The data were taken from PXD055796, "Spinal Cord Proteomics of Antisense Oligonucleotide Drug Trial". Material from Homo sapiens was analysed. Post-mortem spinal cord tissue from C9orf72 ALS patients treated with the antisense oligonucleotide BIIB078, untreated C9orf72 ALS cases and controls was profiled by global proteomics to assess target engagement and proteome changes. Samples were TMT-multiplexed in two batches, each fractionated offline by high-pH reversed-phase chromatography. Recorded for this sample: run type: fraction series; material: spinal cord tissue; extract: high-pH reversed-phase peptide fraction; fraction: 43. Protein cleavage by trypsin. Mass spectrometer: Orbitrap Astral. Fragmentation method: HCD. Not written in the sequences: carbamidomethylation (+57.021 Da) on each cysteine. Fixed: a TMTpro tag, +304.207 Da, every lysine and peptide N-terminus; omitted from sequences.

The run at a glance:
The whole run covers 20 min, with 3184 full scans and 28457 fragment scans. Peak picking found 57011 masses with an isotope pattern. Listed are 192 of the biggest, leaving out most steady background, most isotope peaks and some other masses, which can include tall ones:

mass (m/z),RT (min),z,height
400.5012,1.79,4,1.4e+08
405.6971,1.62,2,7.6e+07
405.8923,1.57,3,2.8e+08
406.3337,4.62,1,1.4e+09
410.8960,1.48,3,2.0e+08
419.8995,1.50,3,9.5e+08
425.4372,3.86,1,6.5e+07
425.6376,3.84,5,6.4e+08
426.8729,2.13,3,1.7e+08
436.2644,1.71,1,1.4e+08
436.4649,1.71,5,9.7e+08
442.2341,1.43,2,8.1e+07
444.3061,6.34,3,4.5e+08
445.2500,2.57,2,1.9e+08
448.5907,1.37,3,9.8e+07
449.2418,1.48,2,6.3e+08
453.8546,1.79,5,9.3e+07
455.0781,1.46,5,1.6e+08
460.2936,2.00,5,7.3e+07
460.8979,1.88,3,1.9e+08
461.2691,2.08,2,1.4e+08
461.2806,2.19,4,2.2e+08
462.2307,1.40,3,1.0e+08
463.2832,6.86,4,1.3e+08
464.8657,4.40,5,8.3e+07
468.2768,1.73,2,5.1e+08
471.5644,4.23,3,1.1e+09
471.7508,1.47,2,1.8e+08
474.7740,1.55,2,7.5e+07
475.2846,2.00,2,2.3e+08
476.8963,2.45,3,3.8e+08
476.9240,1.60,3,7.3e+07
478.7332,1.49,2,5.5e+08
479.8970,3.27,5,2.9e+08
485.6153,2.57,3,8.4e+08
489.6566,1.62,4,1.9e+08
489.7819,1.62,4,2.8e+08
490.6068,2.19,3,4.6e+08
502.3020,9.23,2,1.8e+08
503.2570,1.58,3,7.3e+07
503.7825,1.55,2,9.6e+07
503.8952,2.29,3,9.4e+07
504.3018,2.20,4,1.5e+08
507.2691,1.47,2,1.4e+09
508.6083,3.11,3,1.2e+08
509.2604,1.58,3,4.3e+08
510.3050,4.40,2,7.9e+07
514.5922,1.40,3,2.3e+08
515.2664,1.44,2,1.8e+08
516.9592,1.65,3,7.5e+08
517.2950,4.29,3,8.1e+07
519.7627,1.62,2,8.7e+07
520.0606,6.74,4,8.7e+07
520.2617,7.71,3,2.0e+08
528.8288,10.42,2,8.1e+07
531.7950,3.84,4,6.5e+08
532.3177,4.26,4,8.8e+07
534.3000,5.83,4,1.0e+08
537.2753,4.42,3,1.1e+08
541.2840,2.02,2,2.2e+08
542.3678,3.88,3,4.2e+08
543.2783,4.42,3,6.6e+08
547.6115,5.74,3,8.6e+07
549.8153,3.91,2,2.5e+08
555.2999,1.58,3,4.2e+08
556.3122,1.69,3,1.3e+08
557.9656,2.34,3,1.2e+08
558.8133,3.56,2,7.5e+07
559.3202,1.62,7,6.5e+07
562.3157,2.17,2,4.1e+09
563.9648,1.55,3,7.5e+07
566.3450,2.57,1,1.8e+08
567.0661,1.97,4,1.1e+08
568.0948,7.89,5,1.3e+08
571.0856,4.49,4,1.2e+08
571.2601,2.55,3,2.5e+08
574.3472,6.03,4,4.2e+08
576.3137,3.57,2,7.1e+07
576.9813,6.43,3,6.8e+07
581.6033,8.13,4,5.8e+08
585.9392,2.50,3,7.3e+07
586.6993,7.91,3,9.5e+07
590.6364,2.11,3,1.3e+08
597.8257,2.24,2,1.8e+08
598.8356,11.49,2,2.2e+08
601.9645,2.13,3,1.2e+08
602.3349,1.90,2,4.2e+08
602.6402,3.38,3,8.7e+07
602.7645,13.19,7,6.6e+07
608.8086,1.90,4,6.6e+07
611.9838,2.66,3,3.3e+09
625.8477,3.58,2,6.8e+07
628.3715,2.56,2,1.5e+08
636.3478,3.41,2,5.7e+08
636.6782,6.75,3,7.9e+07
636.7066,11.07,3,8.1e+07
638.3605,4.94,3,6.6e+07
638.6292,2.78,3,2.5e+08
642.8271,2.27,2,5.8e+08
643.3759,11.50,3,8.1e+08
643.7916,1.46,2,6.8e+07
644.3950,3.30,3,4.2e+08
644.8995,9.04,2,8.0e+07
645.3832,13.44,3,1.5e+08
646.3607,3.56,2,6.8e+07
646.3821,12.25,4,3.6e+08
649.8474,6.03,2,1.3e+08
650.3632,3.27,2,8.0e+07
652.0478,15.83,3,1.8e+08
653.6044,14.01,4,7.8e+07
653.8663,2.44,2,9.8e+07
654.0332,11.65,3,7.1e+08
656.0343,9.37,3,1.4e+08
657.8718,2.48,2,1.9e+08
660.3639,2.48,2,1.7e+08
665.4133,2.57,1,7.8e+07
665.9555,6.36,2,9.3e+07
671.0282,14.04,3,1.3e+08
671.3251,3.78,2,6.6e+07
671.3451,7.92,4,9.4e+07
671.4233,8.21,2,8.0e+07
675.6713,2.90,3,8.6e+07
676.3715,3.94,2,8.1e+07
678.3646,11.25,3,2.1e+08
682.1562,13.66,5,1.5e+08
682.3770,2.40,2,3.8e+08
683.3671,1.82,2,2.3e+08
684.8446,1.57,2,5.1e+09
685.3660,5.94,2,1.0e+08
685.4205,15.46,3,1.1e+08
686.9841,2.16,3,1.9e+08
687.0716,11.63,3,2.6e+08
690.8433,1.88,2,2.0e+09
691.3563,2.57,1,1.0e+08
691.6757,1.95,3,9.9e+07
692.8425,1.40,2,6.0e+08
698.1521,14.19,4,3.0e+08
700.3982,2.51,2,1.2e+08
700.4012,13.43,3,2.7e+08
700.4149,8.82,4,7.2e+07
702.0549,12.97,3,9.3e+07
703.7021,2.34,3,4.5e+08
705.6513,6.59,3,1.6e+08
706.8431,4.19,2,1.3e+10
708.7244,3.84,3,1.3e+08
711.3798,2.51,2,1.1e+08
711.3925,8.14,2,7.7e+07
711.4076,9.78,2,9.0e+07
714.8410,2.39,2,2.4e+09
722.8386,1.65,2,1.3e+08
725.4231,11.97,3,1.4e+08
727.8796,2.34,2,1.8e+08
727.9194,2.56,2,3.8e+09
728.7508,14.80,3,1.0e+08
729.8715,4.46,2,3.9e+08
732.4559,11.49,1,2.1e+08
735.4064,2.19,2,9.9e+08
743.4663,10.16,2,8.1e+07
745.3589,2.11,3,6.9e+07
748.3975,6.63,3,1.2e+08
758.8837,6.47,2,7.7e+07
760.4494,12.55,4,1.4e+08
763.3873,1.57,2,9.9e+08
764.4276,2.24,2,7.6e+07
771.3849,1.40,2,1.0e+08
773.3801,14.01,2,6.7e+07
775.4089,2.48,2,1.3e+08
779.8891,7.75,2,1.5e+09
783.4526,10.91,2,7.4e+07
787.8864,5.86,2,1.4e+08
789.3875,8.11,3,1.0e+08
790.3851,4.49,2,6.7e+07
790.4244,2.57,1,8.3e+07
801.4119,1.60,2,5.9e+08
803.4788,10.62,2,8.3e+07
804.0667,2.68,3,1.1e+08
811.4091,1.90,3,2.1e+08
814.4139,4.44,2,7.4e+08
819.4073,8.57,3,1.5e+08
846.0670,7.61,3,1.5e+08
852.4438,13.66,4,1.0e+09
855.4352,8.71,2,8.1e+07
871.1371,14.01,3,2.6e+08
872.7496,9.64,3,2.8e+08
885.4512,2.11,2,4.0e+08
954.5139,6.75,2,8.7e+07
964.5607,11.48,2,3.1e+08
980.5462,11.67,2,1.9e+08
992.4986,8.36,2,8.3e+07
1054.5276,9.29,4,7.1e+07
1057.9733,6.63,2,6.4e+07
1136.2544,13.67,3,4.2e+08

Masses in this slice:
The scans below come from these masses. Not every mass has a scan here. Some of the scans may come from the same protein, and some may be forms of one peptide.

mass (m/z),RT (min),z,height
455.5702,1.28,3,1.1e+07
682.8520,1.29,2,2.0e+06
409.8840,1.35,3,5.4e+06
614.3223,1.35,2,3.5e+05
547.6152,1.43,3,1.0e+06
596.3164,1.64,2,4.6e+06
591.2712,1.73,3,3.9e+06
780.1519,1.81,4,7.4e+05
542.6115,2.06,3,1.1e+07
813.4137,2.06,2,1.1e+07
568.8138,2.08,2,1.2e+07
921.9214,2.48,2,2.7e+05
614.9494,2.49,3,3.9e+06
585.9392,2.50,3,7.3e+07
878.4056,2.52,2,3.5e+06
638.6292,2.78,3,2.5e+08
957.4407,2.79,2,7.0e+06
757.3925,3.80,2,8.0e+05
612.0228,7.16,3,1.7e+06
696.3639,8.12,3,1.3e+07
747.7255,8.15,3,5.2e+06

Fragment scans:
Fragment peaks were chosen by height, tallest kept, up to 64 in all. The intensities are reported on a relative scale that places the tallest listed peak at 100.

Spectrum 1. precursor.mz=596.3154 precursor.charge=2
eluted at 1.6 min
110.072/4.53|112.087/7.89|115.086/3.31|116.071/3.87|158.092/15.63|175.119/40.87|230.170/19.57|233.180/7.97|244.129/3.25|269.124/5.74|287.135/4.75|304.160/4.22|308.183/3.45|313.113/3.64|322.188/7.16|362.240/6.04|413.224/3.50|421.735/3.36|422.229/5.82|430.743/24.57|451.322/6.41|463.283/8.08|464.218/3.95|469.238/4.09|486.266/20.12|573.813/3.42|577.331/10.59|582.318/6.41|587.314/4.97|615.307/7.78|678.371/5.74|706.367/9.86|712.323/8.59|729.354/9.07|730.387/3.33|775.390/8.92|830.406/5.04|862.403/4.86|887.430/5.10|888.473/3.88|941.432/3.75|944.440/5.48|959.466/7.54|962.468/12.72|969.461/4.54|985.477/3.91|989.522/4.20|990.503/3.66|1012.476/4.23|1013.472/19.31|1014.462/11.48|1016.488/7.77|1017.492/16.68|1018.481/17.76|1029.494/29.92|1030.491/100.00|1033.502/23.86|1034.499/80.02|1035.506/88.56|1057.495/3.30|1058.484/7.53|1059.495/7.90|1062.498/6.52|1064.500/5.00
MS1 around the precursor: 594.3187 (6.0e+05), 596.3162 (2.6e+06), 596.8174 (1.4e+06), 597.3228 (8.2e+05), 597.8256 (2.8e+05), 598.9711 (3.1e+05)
Interpreted peaks:
immonium R-NH3 112.087
y1-NH3 158.092
y1 175.119
y2-NH3 287.135
y2 304.160
int NES[Dehydrated] 313.113
b1 362.240
b2 463.283
y4-NH3 469.238
y4 486.266
b3 577.331
parent-H2O^2+ 587.314
y5 615.307
a4 678.371
b4 706.367
y6-NH3 712.323
y6 729.354
b5 775.390
y7 830.406
b6 888.473
Proposed sequence: GTNES[Dehydrated]LER
Confidence: fairly confident

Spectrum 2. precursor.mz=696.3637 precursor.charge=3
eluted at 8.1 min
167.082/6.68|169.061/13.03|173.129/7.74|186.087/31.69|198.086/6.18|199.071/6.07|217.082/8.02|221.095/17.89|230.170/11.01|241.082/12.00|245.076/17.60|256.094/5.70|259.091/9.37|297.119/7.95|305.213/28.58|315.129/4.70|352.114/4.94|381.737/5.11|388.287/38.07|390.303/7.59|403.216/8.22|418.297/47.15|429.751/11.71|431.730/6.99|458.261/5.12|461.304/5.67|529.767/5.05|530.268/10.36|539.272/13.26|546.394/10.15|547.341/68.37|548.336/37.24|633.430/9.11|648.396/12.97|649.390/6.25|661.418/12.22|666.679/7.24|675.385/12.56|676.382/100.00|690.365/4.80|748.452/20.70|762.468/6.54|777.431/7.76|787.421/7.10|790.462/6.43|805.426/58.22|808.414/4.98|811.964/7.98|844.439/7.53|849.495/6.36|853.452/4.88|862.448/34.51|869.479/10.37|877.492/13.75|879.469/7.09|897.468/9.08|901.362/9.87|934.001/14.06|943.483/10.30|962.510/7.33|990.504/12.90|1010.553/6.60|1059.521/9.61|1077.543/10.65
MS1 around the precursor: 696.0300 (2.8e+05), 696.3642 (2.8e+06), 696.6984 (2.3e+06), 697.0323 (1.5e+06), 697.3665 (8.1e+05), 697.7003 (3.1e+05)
Interpreted peaks:
int GQ 186.087
int DE-CO 217.082
y2 221.095
int EE-H2O 241.082
int DE 245.076
int EE 259.091
int EGQ-H2O 297.119
tag ion 305.213
int EGQ 315.129
a1 390.303
b1 418.297
int LK 546.394
b2 547.341
int KD 548.336
int SLK 633.430
a3 648.396
int LKD 661.418
b3 676.382
parent-H2O^3+ 690.365
int SLKD 748.452
a4 777.431
b4-H2O 787.421
int LKDE 790.462
b4 805.426
int KDEM 808.414
b9^2+ 811.964
b5-H2O 844.439
b5 862.448
b10^2+ 869.479
y5 897.468
b11^2+ 934.001
a6 962.510
b6 990.504
y6 1010.553
b7-H2O 1059.521
b7 1077.543
Proposed sequence: LEEEGQSLKDEMA
Confidence: confident

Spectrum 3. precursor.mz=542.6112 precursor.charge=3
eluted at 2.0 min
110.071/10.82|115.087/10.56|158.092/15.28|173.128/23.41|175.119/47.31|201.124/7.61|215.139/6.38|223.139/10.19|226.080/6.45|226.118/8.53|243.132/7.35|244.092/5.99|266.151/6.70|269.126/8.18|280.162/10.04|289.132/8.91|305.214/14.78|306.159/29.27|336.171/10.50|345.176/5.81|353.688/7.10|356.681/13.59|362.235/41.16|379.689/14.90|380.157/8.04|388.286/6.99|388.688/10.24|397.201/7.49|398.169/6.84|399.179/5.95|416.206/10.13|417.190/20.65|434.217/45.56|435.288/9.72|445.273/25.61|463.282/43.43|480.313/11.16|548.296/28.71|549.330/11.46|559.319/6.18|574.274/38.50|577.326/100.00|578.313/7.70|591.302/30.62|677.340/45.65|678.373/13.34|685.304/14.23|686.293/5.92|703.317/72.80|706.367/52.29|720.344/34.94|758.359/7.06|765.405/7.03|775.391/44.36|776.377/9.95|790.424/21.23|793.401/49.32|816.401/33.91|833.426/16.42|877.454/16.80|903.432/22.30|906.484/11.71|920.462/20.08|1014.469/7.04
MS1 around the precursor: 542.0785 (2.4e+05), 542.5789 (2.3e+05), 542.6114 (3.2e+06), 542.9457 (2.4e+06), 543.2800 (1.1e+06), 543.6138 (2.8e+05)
Compared with scan 1, this peptide measures about 434.20 Da heavier. The peaks in common include scan 1's b1, b2, b3, b4 and y1. Shifted by that mass: that scan's y4 to 920.462 (y7 here).
Interpreted peaks:
y1-NH3 158.092
int SL-CO 173.128
y1 175.119
int SL 201.124
int LE-CO 215.139
int NE-H2O 226.080
int LE 243.132
int NE 244.092
y2-NH3 289.132
tag ion 305.214
y2 306.159
b1 362.235
y3-H2O 416.206
y3-NH3 417.190
y3 434.217
a2 435.288
b2-H2O 445.273
b2 463.282
a3 549.330
b3-H2O 559.319
y4-NH3 574.274
b3 577.326
y4 591.302
a4 678.373
y5-NH3 703.317
b4 706.367
y5 720.344
a5 765.405
b5-H2O 775.391
b5-NH3 776.377
b5 793.401
y6-NH3 816.401
y6 833.426
y7-NH3 903.432
b6 906.484
y7 920.462
Proposed sequence: GTNESLER[Deamidated]QMR
Confidence: fairly confident

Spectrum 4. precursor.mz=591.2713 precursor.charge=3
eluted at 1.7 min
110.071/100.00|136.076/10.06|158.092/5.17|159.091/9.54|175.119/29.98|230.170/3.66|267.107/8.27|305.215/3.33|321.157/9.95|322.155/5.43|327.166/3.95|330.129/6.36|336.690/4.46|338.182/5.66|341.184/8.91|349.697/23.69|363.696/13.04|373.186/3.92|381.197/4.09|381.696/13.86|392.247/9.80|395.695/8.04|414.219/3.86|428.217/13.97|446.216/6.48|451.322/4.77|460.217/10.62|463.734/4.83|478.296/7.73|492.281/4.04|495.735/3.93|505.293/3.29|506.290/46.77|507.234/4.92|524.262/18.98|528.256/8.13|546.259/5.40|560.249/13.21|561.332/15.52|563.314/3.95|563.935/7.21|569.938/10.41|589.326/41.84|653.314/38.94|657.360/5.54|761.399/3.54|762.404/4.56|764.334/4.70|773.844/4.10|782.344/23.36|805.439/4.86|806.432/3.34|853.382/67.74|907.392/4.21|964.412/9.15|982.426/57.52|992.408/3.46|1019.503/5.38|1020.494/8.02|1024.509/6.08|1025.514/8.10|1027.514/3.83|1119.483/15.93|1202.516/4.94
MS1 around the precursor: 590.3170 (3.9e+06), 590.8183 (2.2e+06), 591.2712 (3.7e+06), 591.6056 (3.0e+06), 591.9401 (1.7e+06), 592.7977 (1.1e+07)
Interpreted peaks:
immonium H 110.071
immonium Y 136.076
y1-NH3 158.092
immonium W 159.091
y1 175.119
int HE 267.107
tag ion 305.215
y2-NH3 321.157
int EAE 330.129
y2 338.182
b1 392.247
b4^2+ 395.695
b5^2+ 460.217
a2 478.296
b6^2+ 495.735
b2 506.290
y3-NH3 507.234
y3 524.262
parent-CH4SO^3+ 569.938
b3-CH4SO 589.326
y5-H2O 764.334
y5 782.344
y6 853.382
y7-H2O 964.412
y7 982.426
y8 1119.483
y9-CH4SO 1202.516
Proposed sequence: SNM[Oxidation]HEAEEWYR
Confidence: confident

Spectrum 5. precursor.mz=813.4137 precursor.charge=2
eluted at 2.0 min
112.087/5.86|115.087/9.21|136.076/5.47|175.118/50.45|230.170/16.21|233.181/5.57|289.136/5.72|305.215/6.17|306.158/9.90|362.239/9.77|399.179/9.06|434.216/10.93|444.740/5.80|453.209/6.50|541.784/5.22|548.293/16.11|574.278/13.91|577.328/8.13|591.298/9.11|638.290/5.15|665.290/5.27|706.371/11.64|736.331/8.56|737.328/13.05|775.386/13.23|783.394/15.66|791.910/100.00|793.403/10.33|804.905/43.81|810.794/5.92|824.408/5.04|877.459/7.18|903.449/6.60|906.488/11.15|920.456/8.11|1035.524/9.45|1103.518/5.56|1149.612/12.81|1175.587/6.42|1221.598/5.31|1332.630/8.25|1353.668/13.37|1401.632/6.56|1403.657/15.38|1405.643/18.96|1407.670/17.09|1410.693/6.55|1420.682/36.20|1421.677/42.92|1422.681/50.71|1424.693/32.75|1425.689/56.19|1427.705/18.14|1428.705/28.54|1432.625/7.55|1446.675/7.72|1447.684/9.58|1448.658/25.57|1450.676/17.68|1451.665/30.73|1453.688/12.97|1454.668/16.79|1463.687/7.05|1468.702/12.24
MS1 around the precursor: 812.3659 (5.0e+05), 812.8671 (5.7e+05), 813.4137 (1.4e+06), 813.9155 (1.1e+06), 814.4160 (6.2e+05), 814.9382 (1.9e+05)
The same neutral mass as scan 3, in a different charge state and at about the same time. The peaks in common include that scan's b4, b5, b6, y1, y2, y3, y4 and y7.
Interpreted peaks:
immonium R-NH3 112.087
y1 175.118
y2-NH3 289.136
tag ion 305.215
y2 306.158
b1 362.239
y3 434.216
y4-NH3 574.278
b3 577.328
y4 591.298
b4 706.371
b5-H2O 775.386
b5 793.403
parent-NH3^2+ 804.905
y7-NH3 903.449
b6 906.488
y7 920.456
b7 1035.524
b8-NH3 1175.587
Proposed sequence: GTNESLER[Deamidated]QMR
Confidence: fairly confident

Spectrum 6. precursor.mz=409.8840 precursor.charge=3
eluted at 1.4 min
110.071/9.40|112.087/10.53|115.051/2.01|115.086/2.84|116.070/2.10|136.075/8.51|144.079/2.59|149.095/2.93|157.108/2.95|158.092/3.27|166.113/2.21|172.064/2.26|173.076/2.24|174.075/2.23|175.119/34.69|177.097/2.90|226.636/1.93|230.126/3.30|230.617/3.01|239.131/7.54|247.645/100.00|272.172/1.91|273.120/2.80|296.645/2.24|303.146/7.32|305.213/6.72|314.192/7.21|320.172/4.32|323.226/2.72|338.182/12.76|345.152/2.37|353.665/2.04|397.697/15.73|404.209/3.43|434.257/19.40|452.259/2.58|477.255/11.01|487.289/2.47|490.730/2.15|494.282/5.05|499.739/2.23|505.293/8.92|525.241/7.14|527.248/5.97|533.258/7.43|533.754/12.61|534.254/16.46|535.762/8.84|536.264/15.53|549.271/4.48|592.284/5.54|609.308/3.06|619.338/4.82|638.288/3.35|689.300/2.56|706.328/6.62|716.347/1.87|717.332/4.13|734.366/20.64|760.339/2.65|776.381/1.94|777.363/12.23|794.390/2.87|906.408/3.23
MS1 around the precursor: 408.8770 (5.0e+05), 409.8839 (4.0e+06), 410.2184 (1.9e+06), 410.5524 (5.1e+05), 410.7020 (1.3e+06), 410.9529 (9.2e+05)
Interpreted peaks:
immonium R-NH3 112.087
immonium Y 136.075
y1-H2O 157.108
y1-NH3 158.092
y2^2+ 166.113
y1 175.119
y3-NH3^2+ 239.131
y3^2+ 247.645
y4-NH3^2+ 296.645
tag ion 305.213
y2-NH3 314.192
int YR 320.172
y5-NH3^2+ 353.665
y6^2+ 397.697
parent-NH3^3+ 404.209
b1 434.257
y3-NH3 477.255
y3 494.282
b2 505.293
y4-NH3 592.284
y4 609.308
b3 619.338
y5-NH3 706.328
b4-H2O 716.347
b4-NH3 717.332
b4 734.366
y6-H2O 776.381
y6-NH3 777.363
y6 794.390
Proposed sequence: EANDYRR
Confidence: confident

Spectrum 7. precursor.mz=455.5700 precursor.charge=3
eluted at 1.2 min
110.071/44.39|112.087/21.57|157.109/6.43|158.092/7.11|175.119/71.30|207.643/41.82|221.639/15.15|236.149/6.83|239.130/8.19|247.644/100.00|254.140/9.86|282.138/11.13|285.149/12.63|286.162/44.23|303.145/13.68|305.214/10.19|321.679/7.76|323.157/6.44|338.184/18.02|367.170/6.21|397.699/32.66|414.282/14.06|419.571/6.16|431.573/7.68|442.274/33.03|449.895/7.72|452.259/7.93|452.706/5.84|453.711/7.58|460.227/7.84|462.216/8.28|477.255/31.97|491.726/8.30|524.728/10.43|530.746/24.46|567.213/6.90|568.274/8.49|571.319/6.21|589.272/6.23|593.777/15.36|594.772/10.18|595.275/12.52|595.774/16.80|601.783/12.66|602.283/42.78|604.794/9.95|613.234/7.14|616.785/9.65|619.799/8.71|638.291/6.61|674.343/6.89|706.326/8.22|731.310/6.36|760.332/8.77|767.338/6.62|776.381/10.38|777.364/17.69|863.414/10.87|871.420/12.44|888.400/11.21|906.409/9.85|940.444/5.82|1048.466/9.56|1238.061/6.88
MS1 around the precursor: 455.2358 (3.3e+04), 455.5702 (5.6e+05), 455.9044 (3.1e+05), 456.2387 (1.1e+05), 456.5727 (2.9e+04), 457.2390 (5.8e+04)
Relative to scan 6, this peptide measures about 137.06 Da heavier. Shared peaks include scan 6's y1, y3^2+ and y6^2+. Moved by the same mass: that scan's b1 to 571.319 (b2 here), b4 to 871.420 (b5 here).
Interpreted peaks:
immonium H 110.071
immonium R-NH3 112.087
y1-H2O 157.109
y1-NH3 158.092
y1 175.119
b1^2+ 221.639
y3-NH3^2+ 239.130
y3^2+ 247.644
b2^2+ 286.162
tag ion 305.214
b3^2+ 321.679
y6^2+ 397.699
a1 414.282
b1 442.274
parent-NH3^3+ 449.895
y7-NH3^2+ 453.711
y7^2+ 462.216
y3-NH3 477.255
b2 571.319
y5-NH3 706.326
y6-H2O 776.381
y6-NH3 777.364
b5 871.420
y7-NH3 906.409
Proposed sequence: HEANDYRR
Confidence: fairly confident

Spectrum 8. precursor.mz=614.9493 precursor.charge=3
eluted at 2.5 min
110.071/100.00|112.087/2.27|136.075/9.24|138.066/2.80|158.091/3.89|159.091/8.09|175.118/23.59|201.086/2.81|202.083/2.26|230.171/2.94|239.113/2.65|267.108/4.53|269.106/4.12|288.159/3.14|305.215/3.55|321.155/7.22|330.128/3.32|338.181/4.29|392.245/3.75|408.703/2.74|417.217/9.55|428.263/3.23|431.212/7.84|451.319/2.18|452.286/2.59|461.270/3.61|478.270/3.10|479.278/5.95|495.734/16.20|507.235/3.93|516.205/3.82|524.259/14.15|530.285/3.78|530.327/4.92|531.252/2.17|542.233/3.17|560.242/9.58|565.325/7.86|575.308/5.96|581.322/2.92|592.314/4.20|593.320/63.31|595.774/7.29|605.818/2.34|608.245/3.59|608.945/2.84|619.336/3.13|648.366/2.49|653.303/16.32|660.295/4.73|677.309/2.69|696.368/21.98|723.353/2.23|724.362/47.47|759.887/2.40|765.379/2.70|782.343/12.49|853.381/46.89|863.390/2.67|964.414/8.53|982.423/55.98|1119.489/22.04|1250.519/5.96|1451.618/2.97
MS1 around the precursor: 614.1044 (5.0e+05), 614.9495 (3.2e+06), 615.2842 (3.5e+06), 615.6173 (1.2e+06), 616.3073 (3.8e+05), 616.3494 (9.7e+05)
Compared with scan 4, this peptide measures about 71.03 Da heavier. Shared peaks include that scan's b1, y1, y2, y3, y5, y6, y7 and y8. Moved by the same mass, divided by the ion's charge: scan 4's b4^2+ to 431.212 (b5^2+ here), b5^2+ to 495.734 (b6^2+ here), b6^2+ to 531.252 (b7^2+ here).
Interpreted peaks:
immonium H 110.071
immonium R-NH3 112.087
immonium Y 136.075
y1-NH3 158.091
immonium W 159.091
y1 175.118
int EA 201.086
int SN 202.083
int HE-CO 239.113
int HE 267.108
int MH 269.106
tag ion 305.215
y2-NH3 321.155
int EAE 330.128
y2 338.181
b1 392.245
b5^2+ 431.212
b2-H2O 461.270
b2 479.278
b6^2+ 495.734
y3-NH3 507.235
int AEEW 516.205
y3 524.259
b7^2+ 531.252
y8^2+ 560.242
a3 565.325
b3-H2O 575.308
b3 593.320
b8^2+ 595.774
parent-H2O^3+ 608.945
y4 653.303
b9^2+ 660.295
a4 696.368
b4 724.362
y5 782.343
y6 853.381
y7-H2O 964.414
y7 982.423
y8 1119.489
y9 1250.519
Proposed sequence: SSNMHEAEEWYR
Confidence: confident

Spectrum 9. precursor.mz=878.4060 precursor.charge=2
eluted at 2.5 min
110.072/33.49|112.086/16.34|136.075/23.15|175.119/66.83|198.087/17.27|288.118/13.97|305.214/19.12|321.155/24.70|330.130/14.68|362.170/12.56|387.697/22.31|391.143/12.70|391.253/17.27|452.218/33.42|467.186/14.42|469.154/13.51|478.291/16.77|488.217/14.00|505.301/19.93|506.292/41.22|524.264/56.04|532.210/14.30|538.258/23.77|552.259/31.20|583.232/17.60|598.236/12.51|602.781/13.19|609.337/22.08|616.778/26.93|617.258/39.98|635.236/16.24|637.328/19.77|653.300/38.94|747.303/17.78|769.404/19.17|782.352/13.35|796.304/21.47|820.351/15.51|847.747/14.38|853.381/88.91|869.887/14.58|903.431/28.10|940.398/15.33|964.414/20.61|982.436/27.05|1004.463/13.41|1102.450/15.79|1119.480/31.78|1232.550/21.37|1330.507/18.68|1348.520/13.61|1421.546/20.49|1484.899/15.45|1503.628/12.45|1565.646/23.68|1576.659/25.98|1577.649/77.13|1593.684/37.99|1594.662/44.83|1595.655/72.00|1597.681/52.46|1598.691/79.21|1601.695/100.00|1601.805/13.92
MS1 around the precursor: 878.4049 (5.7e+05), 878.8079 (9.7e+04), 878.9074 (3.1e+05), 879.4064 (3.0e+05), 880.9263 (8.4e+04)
Against scan 4, this peptide measures about 15.99 Da lighter. Shared peaks include that scan's b2, y1, y3, y5, y6, y7 and y8. Shifted by that mass, divided by the ion's charge: scan 4's b5^2+ to 452.218.
Interpreted peaks:
immonium H 110.072
immonium R-NH3 112.086
immonium Y 136.075
y1 175.119
tag ion 305.214
y2-NH3 321.155
int EAE 330.130
b5^2+ 452.218
int HEAE 467.186
a2 478.291
b2 506.292
y3 524.264
b7^2+ 552.259
a3 609.337
b8^2+ 616.778
y9-NH3^2+ 617.258
b3 637.328
y4 653.300
y5 782.352
y6 853.381
parent-NH3^2+ 869.887
b5 903.431
y7-H2O 964.414
y7 982.436
y8-NH3 1102.450
y8 1119.480
b8 1232.550
Proposed sequence: SNMHEAEEWYR
Confidence: confident

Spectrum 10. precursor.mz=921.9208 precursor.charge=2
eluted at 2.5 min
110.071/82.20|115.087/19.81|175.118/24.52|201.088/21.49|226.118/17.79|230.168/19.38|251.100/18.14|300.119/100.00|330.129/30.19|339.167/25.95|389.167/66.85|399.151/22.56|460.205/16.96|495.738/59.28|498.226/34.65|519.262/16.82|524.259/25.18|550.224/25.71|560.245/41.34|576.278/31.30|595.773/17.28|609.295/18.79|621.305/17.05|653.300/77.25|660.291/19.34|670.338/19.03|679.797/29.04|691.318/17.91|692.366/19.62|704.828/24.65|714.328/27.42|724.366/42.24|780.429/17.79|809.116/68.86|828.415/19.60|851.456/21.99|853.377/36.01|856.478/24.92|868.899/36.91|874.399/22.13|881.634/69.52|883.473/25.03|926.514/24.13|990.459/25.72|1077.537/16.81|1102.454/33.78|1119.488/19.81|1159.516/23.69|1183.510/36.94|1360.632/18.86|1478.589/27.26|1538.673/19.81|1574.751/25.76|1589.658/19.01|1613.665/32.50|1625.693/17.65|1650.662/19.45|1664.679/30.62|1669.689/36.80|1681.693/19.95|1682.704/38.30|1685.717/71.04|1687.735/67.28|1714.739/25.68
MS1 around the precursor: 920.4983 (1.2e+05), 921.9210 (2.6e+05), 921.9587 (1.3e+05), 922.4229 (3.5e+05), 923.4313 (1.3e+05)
Same neutral mass as scan 8, in a different charge state and at about the same time. Recurring here: scan 8's b8^2+, b9^2+, y1, y3, y4, y6, y8 and y8^2+.
Interpreted peaks:
immonium H 110.071
y1 175.118
int EAE 330.129
b6^2+ 495.738
y3 524.259
y8^2+ 560.245
b8^2+ 595.773
y4 653.300
b9^2+ 660.291
b4 724.366
y6 853.377
b6 990.459
y8-NH3 1102.454
y8 1119.488
Proposed sequence: SSNMHEAEEWYR
Confidence: tentative

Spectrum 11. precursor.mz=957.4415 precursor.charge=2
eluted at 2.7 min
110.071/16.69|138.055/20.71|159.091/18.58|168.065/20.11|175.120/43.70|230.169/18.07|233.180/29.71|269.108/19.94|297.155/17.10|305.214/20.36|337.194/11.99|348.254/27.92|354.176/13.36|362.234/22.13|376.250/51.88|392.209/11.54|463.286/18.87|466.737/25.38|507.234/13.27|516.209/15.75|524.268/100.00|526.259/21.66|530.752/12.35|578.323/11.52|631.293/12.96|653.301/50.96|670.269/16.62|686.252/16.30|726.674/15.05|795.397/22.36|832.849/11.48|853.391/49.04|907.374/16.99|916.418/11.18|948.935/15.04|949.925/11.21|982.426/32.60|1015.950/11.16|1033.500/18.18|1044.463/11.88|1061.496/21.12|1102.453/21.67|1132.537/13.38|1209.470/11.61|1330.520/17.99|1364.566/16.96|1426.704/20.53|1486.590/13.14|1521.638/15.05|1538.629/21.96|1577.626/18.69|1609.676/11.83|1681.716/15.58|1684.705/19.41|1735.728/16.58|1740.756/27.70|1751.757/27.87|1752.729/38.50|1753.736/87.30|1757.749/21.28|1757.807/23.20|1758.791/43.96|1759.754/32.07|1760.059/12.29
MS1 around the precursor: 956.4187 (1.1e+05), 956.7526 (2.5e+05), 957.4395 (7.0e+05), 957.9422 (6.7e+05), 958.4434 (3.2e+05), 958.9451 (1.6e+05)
Relative to scan 8, this peptide measures about 71.04 Da heavier. Recurring here: scan 8's y1, y3, y4, y6 and y7. Shifted by that mass, divided by the ion's charge: that scan's b1 to 463.286 (b2 here), b4 to 795.397 (b5 here), b5^2+ to 466.737 (b6^2+ here), b8^2+ to 631.293 (b9^2+ here).
Interpreted peaks:
immonium H 110.071
immonium W 159.091
y1 175.120
int MH 269.108
tag ion 305.214
a1 348.254
b1 376.250
b2 463.286
b6^2+ 466.737
y3-NH3 507.234
int AEEW 516.209
y3 524.268
b9^2+ 631.293
y4 653.301
b5 795.397
y6 853.391
parent-NH3^2+ 948.935
y7 982.426
a7 1033.500
b7-NH3 1044.463
b7 1061.496
y8-NH3 1102.453
b8 1132.537
y10 1364.566
y12 1538.629
Proposed sequence: ASSNMHEAEEWYR
Confidence: confident

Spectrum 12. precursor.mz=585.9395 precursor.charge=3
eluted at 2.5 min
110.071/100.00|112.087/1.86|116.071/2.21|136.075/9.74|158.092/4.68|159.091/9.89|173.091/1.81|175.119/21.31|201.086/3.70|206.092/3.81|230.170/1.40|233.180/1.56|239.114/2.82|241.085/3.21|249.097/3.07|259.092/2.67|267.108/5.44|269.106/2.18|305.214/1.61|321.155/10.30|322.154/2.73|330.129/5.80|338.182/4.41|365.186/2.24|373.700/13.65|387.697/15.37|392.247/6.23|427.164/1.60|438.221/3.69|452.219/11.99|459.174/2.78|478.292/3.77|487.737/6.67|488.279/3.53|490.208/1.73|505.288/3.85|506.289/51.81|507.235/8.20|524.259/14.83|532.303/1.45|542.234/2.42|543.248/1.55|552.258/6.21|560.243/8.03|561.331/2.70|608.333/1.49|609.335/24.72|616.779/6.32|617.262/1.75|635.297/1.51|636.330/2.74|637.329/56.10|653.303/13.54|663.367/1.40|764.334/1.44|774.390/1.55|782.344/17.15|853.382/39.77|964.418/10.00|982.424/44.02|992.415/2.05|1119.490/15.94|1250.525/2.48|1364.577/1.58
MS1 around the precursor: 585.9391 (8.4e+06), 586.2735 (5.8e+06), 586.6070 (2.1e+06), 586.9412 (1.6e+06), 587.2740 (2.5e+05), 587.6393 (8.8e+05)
Same neutral mass as scan 9, in a different charge state and at about the same time. Recurring here: scan 9's b8^2+, y1, y3, y4, y5, y6, y7 and y8.
Interpreted peaks:
immonium H 110.071
immonium R-NH3 112.087
immonium Y 136.075
y1-NH3 158.092
immonium W 159.091
int EA-CO 173.091
y1 175.119
int EA 201.086
int HE-CO 239.114
int HE-H2O 249.097
int EE 259.092
int HE 267.108
int MH 269.106
tag ion 305.214
y2-NH3 321.155
int EAE 330.129
y2 338.182
b4^2+ 387.697
b1 392.247
b5^2+ 452.219
int EAEE 459.174
a2 478.292
b6^2+ 487.737
b2-H2O 488.279
b2 506.289
y3-NH3 507.235
y3 524.259
b7-H2O^2+ 543.248
b7^2+ 552.258
y8^2+ 560.243
a3 609.335
b8^2+ 616.779
y4-H2O 635.297
b3 637.329
y4 653.303
y5-H2O 764.334
b4 774.390
y5 782.344
y6 853.382
y7-H2O 964.418
y7 982.424
y8 1119.490
y9 1250.525
y10 1364.577
Proposed sequence: SNMHEAEEWYR
Confidence: confident

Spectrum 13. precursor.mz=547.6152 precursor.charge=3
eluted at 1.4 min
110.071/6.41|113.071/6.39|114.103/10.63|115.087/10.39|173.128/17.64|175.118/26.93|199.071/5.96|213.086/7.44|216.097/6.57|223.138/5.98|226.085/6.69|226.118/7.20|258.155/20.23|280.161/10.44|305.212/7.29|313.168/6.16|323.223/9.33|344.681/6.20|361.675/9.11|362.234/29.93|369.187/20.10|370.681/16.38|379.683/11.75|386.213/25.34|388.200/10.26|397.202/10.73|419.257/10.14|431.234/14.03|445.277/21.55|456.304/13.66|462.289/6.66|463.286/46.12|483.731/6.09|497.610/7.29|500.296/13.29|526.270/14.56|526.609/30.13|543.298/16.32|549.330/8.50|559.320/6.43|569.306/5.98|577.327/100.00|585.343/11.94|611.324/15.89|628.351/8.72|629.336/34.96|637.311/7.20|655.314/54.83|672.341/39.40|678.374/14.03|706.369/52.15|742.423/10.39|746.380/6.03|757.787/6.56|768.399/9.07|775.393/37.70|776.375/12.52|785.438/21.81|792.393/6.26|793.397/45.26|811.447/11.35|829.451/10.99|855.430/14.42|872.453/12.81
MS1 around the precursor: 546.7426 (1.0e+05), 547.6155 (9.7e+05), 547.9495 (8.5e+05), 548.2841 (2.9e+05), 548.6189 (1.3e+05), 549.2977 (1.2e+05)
Compared with scan 5, this peptide measures about 15.01 Da heavier. The peaks in common include that scan's b1, b3, b4, b5 and y1.
Interpreted peaks:
y1 175.118
y2-CH4SO 258.155
tag ion 305.212
b1 362.234
y3-CH4SO 386.213
b2-H2O 445.277
b2 463.286
a3 549.330
b3-H2O 559.320
b3 577.327
a4 678.374
b4 706.369
b5-H2O 775.393
b5-NH3 776.375
b5 793.397
Proposed sequence: GTNESLERQM[Oxidation]R
Confidence: confident

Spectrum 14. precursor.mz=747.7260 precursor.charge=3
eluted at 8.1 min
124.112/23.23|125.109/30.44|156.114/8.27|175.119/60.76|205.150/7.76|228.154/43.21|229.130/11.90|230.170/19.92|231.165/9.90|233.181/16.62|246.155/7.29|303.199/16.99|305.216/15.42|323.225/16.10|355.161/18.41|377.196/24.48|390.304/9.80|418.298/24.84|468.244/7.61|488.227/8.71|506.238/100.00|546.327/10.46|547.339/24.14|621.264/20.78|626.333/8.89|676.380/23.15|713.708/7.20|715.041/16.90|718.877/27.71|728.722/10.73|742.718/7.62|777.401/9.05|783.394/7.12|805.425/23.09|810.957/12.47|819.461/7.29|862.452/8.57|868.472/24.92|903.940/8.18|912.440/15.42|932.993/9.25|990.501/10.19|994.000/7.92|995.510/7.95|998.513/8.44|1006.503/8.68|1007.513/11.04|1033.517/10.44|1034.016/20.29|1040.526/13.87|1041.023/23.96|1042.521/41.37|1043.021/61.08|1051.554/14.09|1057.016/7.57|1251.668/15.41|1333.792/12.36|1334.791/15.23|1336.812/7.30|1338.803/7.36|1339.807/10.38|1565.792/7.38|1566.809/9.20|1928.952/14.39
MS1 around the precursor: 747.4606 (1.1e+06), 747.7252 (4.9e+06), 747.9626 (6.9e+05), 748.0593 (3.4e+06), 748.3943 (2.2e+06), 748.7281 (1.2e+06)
Interpreted peaks:
y1 175.119
y2-NH3 229.130
y2 246.155
tag ion 305.216
a1 390.304
b1 418.298
b2 547.339
y8^2+ 626.333
b3 676.380
y10^2+ 718.877
y11^2+ 783.394
b4 805.425
b5 862.452
y13-NH3^2+ 903.940
y13^2+ 912.440
b6 990.501
b12^2+ 998.513
b13^2+ 1034.016
y6 1051.554
y8 1251.668
y11 1565.792
y11 isotope 1566.809
Proposed sequence: LEEEGQSLKD[Dehydrated]EM[Oxidation]AR
Confidence: tentative
Runners-up: LEEEGQSLKDE[Dehydrated]M[Oxidation]AR - doubtful

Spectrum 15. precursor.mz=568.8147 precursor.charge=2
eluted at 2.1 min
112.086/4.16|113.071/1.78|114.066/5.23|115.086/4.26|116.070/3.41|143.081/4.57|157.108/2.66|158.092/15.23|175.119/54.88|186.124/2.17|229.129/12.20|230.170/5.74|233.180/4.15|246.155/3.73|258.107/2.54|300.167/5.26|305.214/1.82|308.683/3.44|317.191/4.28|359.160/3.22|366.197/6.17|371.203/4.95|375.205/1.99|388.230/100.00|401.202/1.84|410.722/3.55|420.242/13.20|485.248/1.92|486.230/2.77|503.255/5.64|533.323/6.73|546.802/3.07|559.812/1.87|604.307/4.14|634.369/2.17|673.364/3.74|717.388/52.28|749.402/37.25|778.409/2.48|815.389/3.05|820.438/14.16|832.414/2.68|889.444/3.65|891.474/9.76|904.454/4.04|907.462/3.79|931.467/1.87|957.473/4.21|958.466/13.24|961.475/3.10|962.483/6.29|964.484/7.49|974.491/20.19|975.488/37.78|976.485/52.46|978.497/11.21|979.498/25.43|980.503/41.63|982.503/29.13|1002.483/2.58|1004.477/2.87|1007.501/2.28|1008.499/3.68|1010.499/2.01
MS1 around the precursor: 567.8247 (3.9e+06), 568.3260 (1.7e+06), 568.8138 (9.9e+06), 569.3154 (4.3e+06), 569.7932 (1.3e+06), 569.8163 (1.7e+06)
Interpreted peaks:
immonium R-NH3 112.086
int AA-CO 115.086
int AA 143.081
y1-H2O 157.108
y1-NH3 158.092
y1 175.119
y2-NH3 229.129
y2 246.155
int DAA 258.107
y3-NH3 300.167
tag ion 305.214
y3 317.191
y4-NH3 371.203
y4 388.230
int LTDA 401.202
b1 420.242
y5-H2O 485.248
y5-NH3 486.230
y5 503.255
b2 533.323
parent-H2O^2+ 559.812
y6 604.307
b3 634.369
y7 717.388
b4 749.402
b5 820.438
b6 891.474
Proposed sequence: DLTDAAAR
Confidence: confident

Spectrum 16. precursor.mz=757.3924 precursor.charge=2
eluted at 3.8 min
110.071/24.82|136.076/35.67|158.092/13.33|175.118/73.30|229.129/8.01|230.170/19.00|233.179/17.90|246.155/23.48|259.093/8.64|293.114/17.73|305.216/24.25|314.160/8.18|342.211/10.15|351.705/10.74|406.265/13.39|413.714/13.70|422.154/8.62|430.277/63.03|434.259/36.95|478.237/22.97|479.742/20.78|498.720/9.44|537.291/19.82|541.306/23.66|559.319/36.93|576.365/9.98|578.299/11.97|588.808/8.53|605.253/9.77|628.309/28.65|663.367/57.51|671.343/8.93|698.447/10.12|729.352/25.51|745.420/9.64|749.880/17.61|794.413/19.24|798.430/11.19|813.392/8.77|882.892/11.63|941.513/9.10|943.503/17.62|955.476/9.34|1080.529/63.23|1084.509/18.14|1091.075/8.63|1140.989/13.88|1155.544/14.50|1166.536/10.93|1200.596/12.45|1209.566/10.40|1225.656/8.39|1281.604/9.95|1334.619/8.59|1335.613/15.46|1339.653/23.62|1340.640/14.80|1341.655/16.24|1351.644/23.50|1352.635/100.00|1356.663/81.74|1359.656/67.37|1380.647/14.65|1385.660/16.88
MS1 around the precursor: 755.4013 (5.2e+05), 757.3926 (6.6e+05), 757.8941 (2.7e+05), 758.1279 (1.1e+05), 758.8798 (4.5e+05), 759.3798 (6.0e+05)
Interpreted peaks:
immonium Y 136.076
y1-NH3 158.092
y1 175.118
y2-NH3 229.129
y2 246.155
tag ion 305.216
y3-NH3 342.211
a1 406.265
int YQ[Deamidated]E 422.154
y4 430.277
b1 434.259
y5-H2O 541.306
y5 559.319
b4 663.367
y6-NH3 671.343
b6 955.476
y10 1080.529
b7 1084.509
b8 1155.544
b10 1339.653
Proposed sequence: EAASYQ[Deamidated]EALAR
Confidence: confident

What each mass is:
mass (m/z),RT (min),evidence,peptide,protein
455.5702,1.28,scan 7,HEANDYRR,GFAP
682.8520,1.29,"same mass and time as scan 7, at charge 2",HEANDYRR,GFAP
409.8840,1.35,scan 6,EANDYRR,GFAP
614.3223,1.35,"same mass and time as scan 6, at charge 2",EANDYRR,GFAP
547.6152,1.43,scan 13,GTNESLERQM[Oxidation]R,GFAP (or a close relative)
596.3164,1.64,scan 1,GTNES[Dehydrated]LER,GFAP (or a close relative)
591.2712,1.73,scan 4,SNM[Oxidation]HEAEEWYR,GFAP
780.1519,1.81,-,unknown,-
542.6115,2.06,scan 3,GTNESLER[Deamidated]QMR,GFAP (or a close relative)
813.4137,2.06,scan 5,GTNESLER[Deamidated]QMR,GFAP (or a close relative)
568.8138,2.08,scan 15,DLTDAAAR,GFAP
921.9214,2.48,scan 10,SSNMHEAEEWYR (uncertain),"GFAP, if the peptide is right"
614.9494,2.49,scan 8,SSNMHEAEEWYR,GFAP
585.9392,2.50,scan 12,SNMHEAEEWYR,GFAP
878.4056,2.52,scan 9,SNMHEAEEWYR,GFAP
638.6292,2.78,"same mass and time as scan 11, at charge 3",ASSNMHEAEEWYR,GFAP
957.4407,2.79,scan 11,ASSNMHEAEEWYR,GFAP
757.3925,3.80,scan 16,EAASYQ[Deamidated]EALAR,GFAP
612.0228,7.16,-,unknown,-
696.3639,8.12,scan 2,LEEEGQSLKDEMA,GFAP
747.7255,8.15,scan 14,LEEEGQSLKD[Dehydrated]EM[Oxidation]AR (site uncertain),GFAP

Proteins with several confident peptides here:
- Scans 1, 2, 3, 4, 5, 6, 7, 8, 9, 11, 12, 13, 14, 15 and 16: 11 peptides of Glial fibrillary acidic protein (GFAP, P14136). These scans cover residues 246-258, 263-270, 280-287, 301-311 and 320-344 of its 432 residues. 2 of the peptides could also come from a close relative. Scan 10 may belong here too.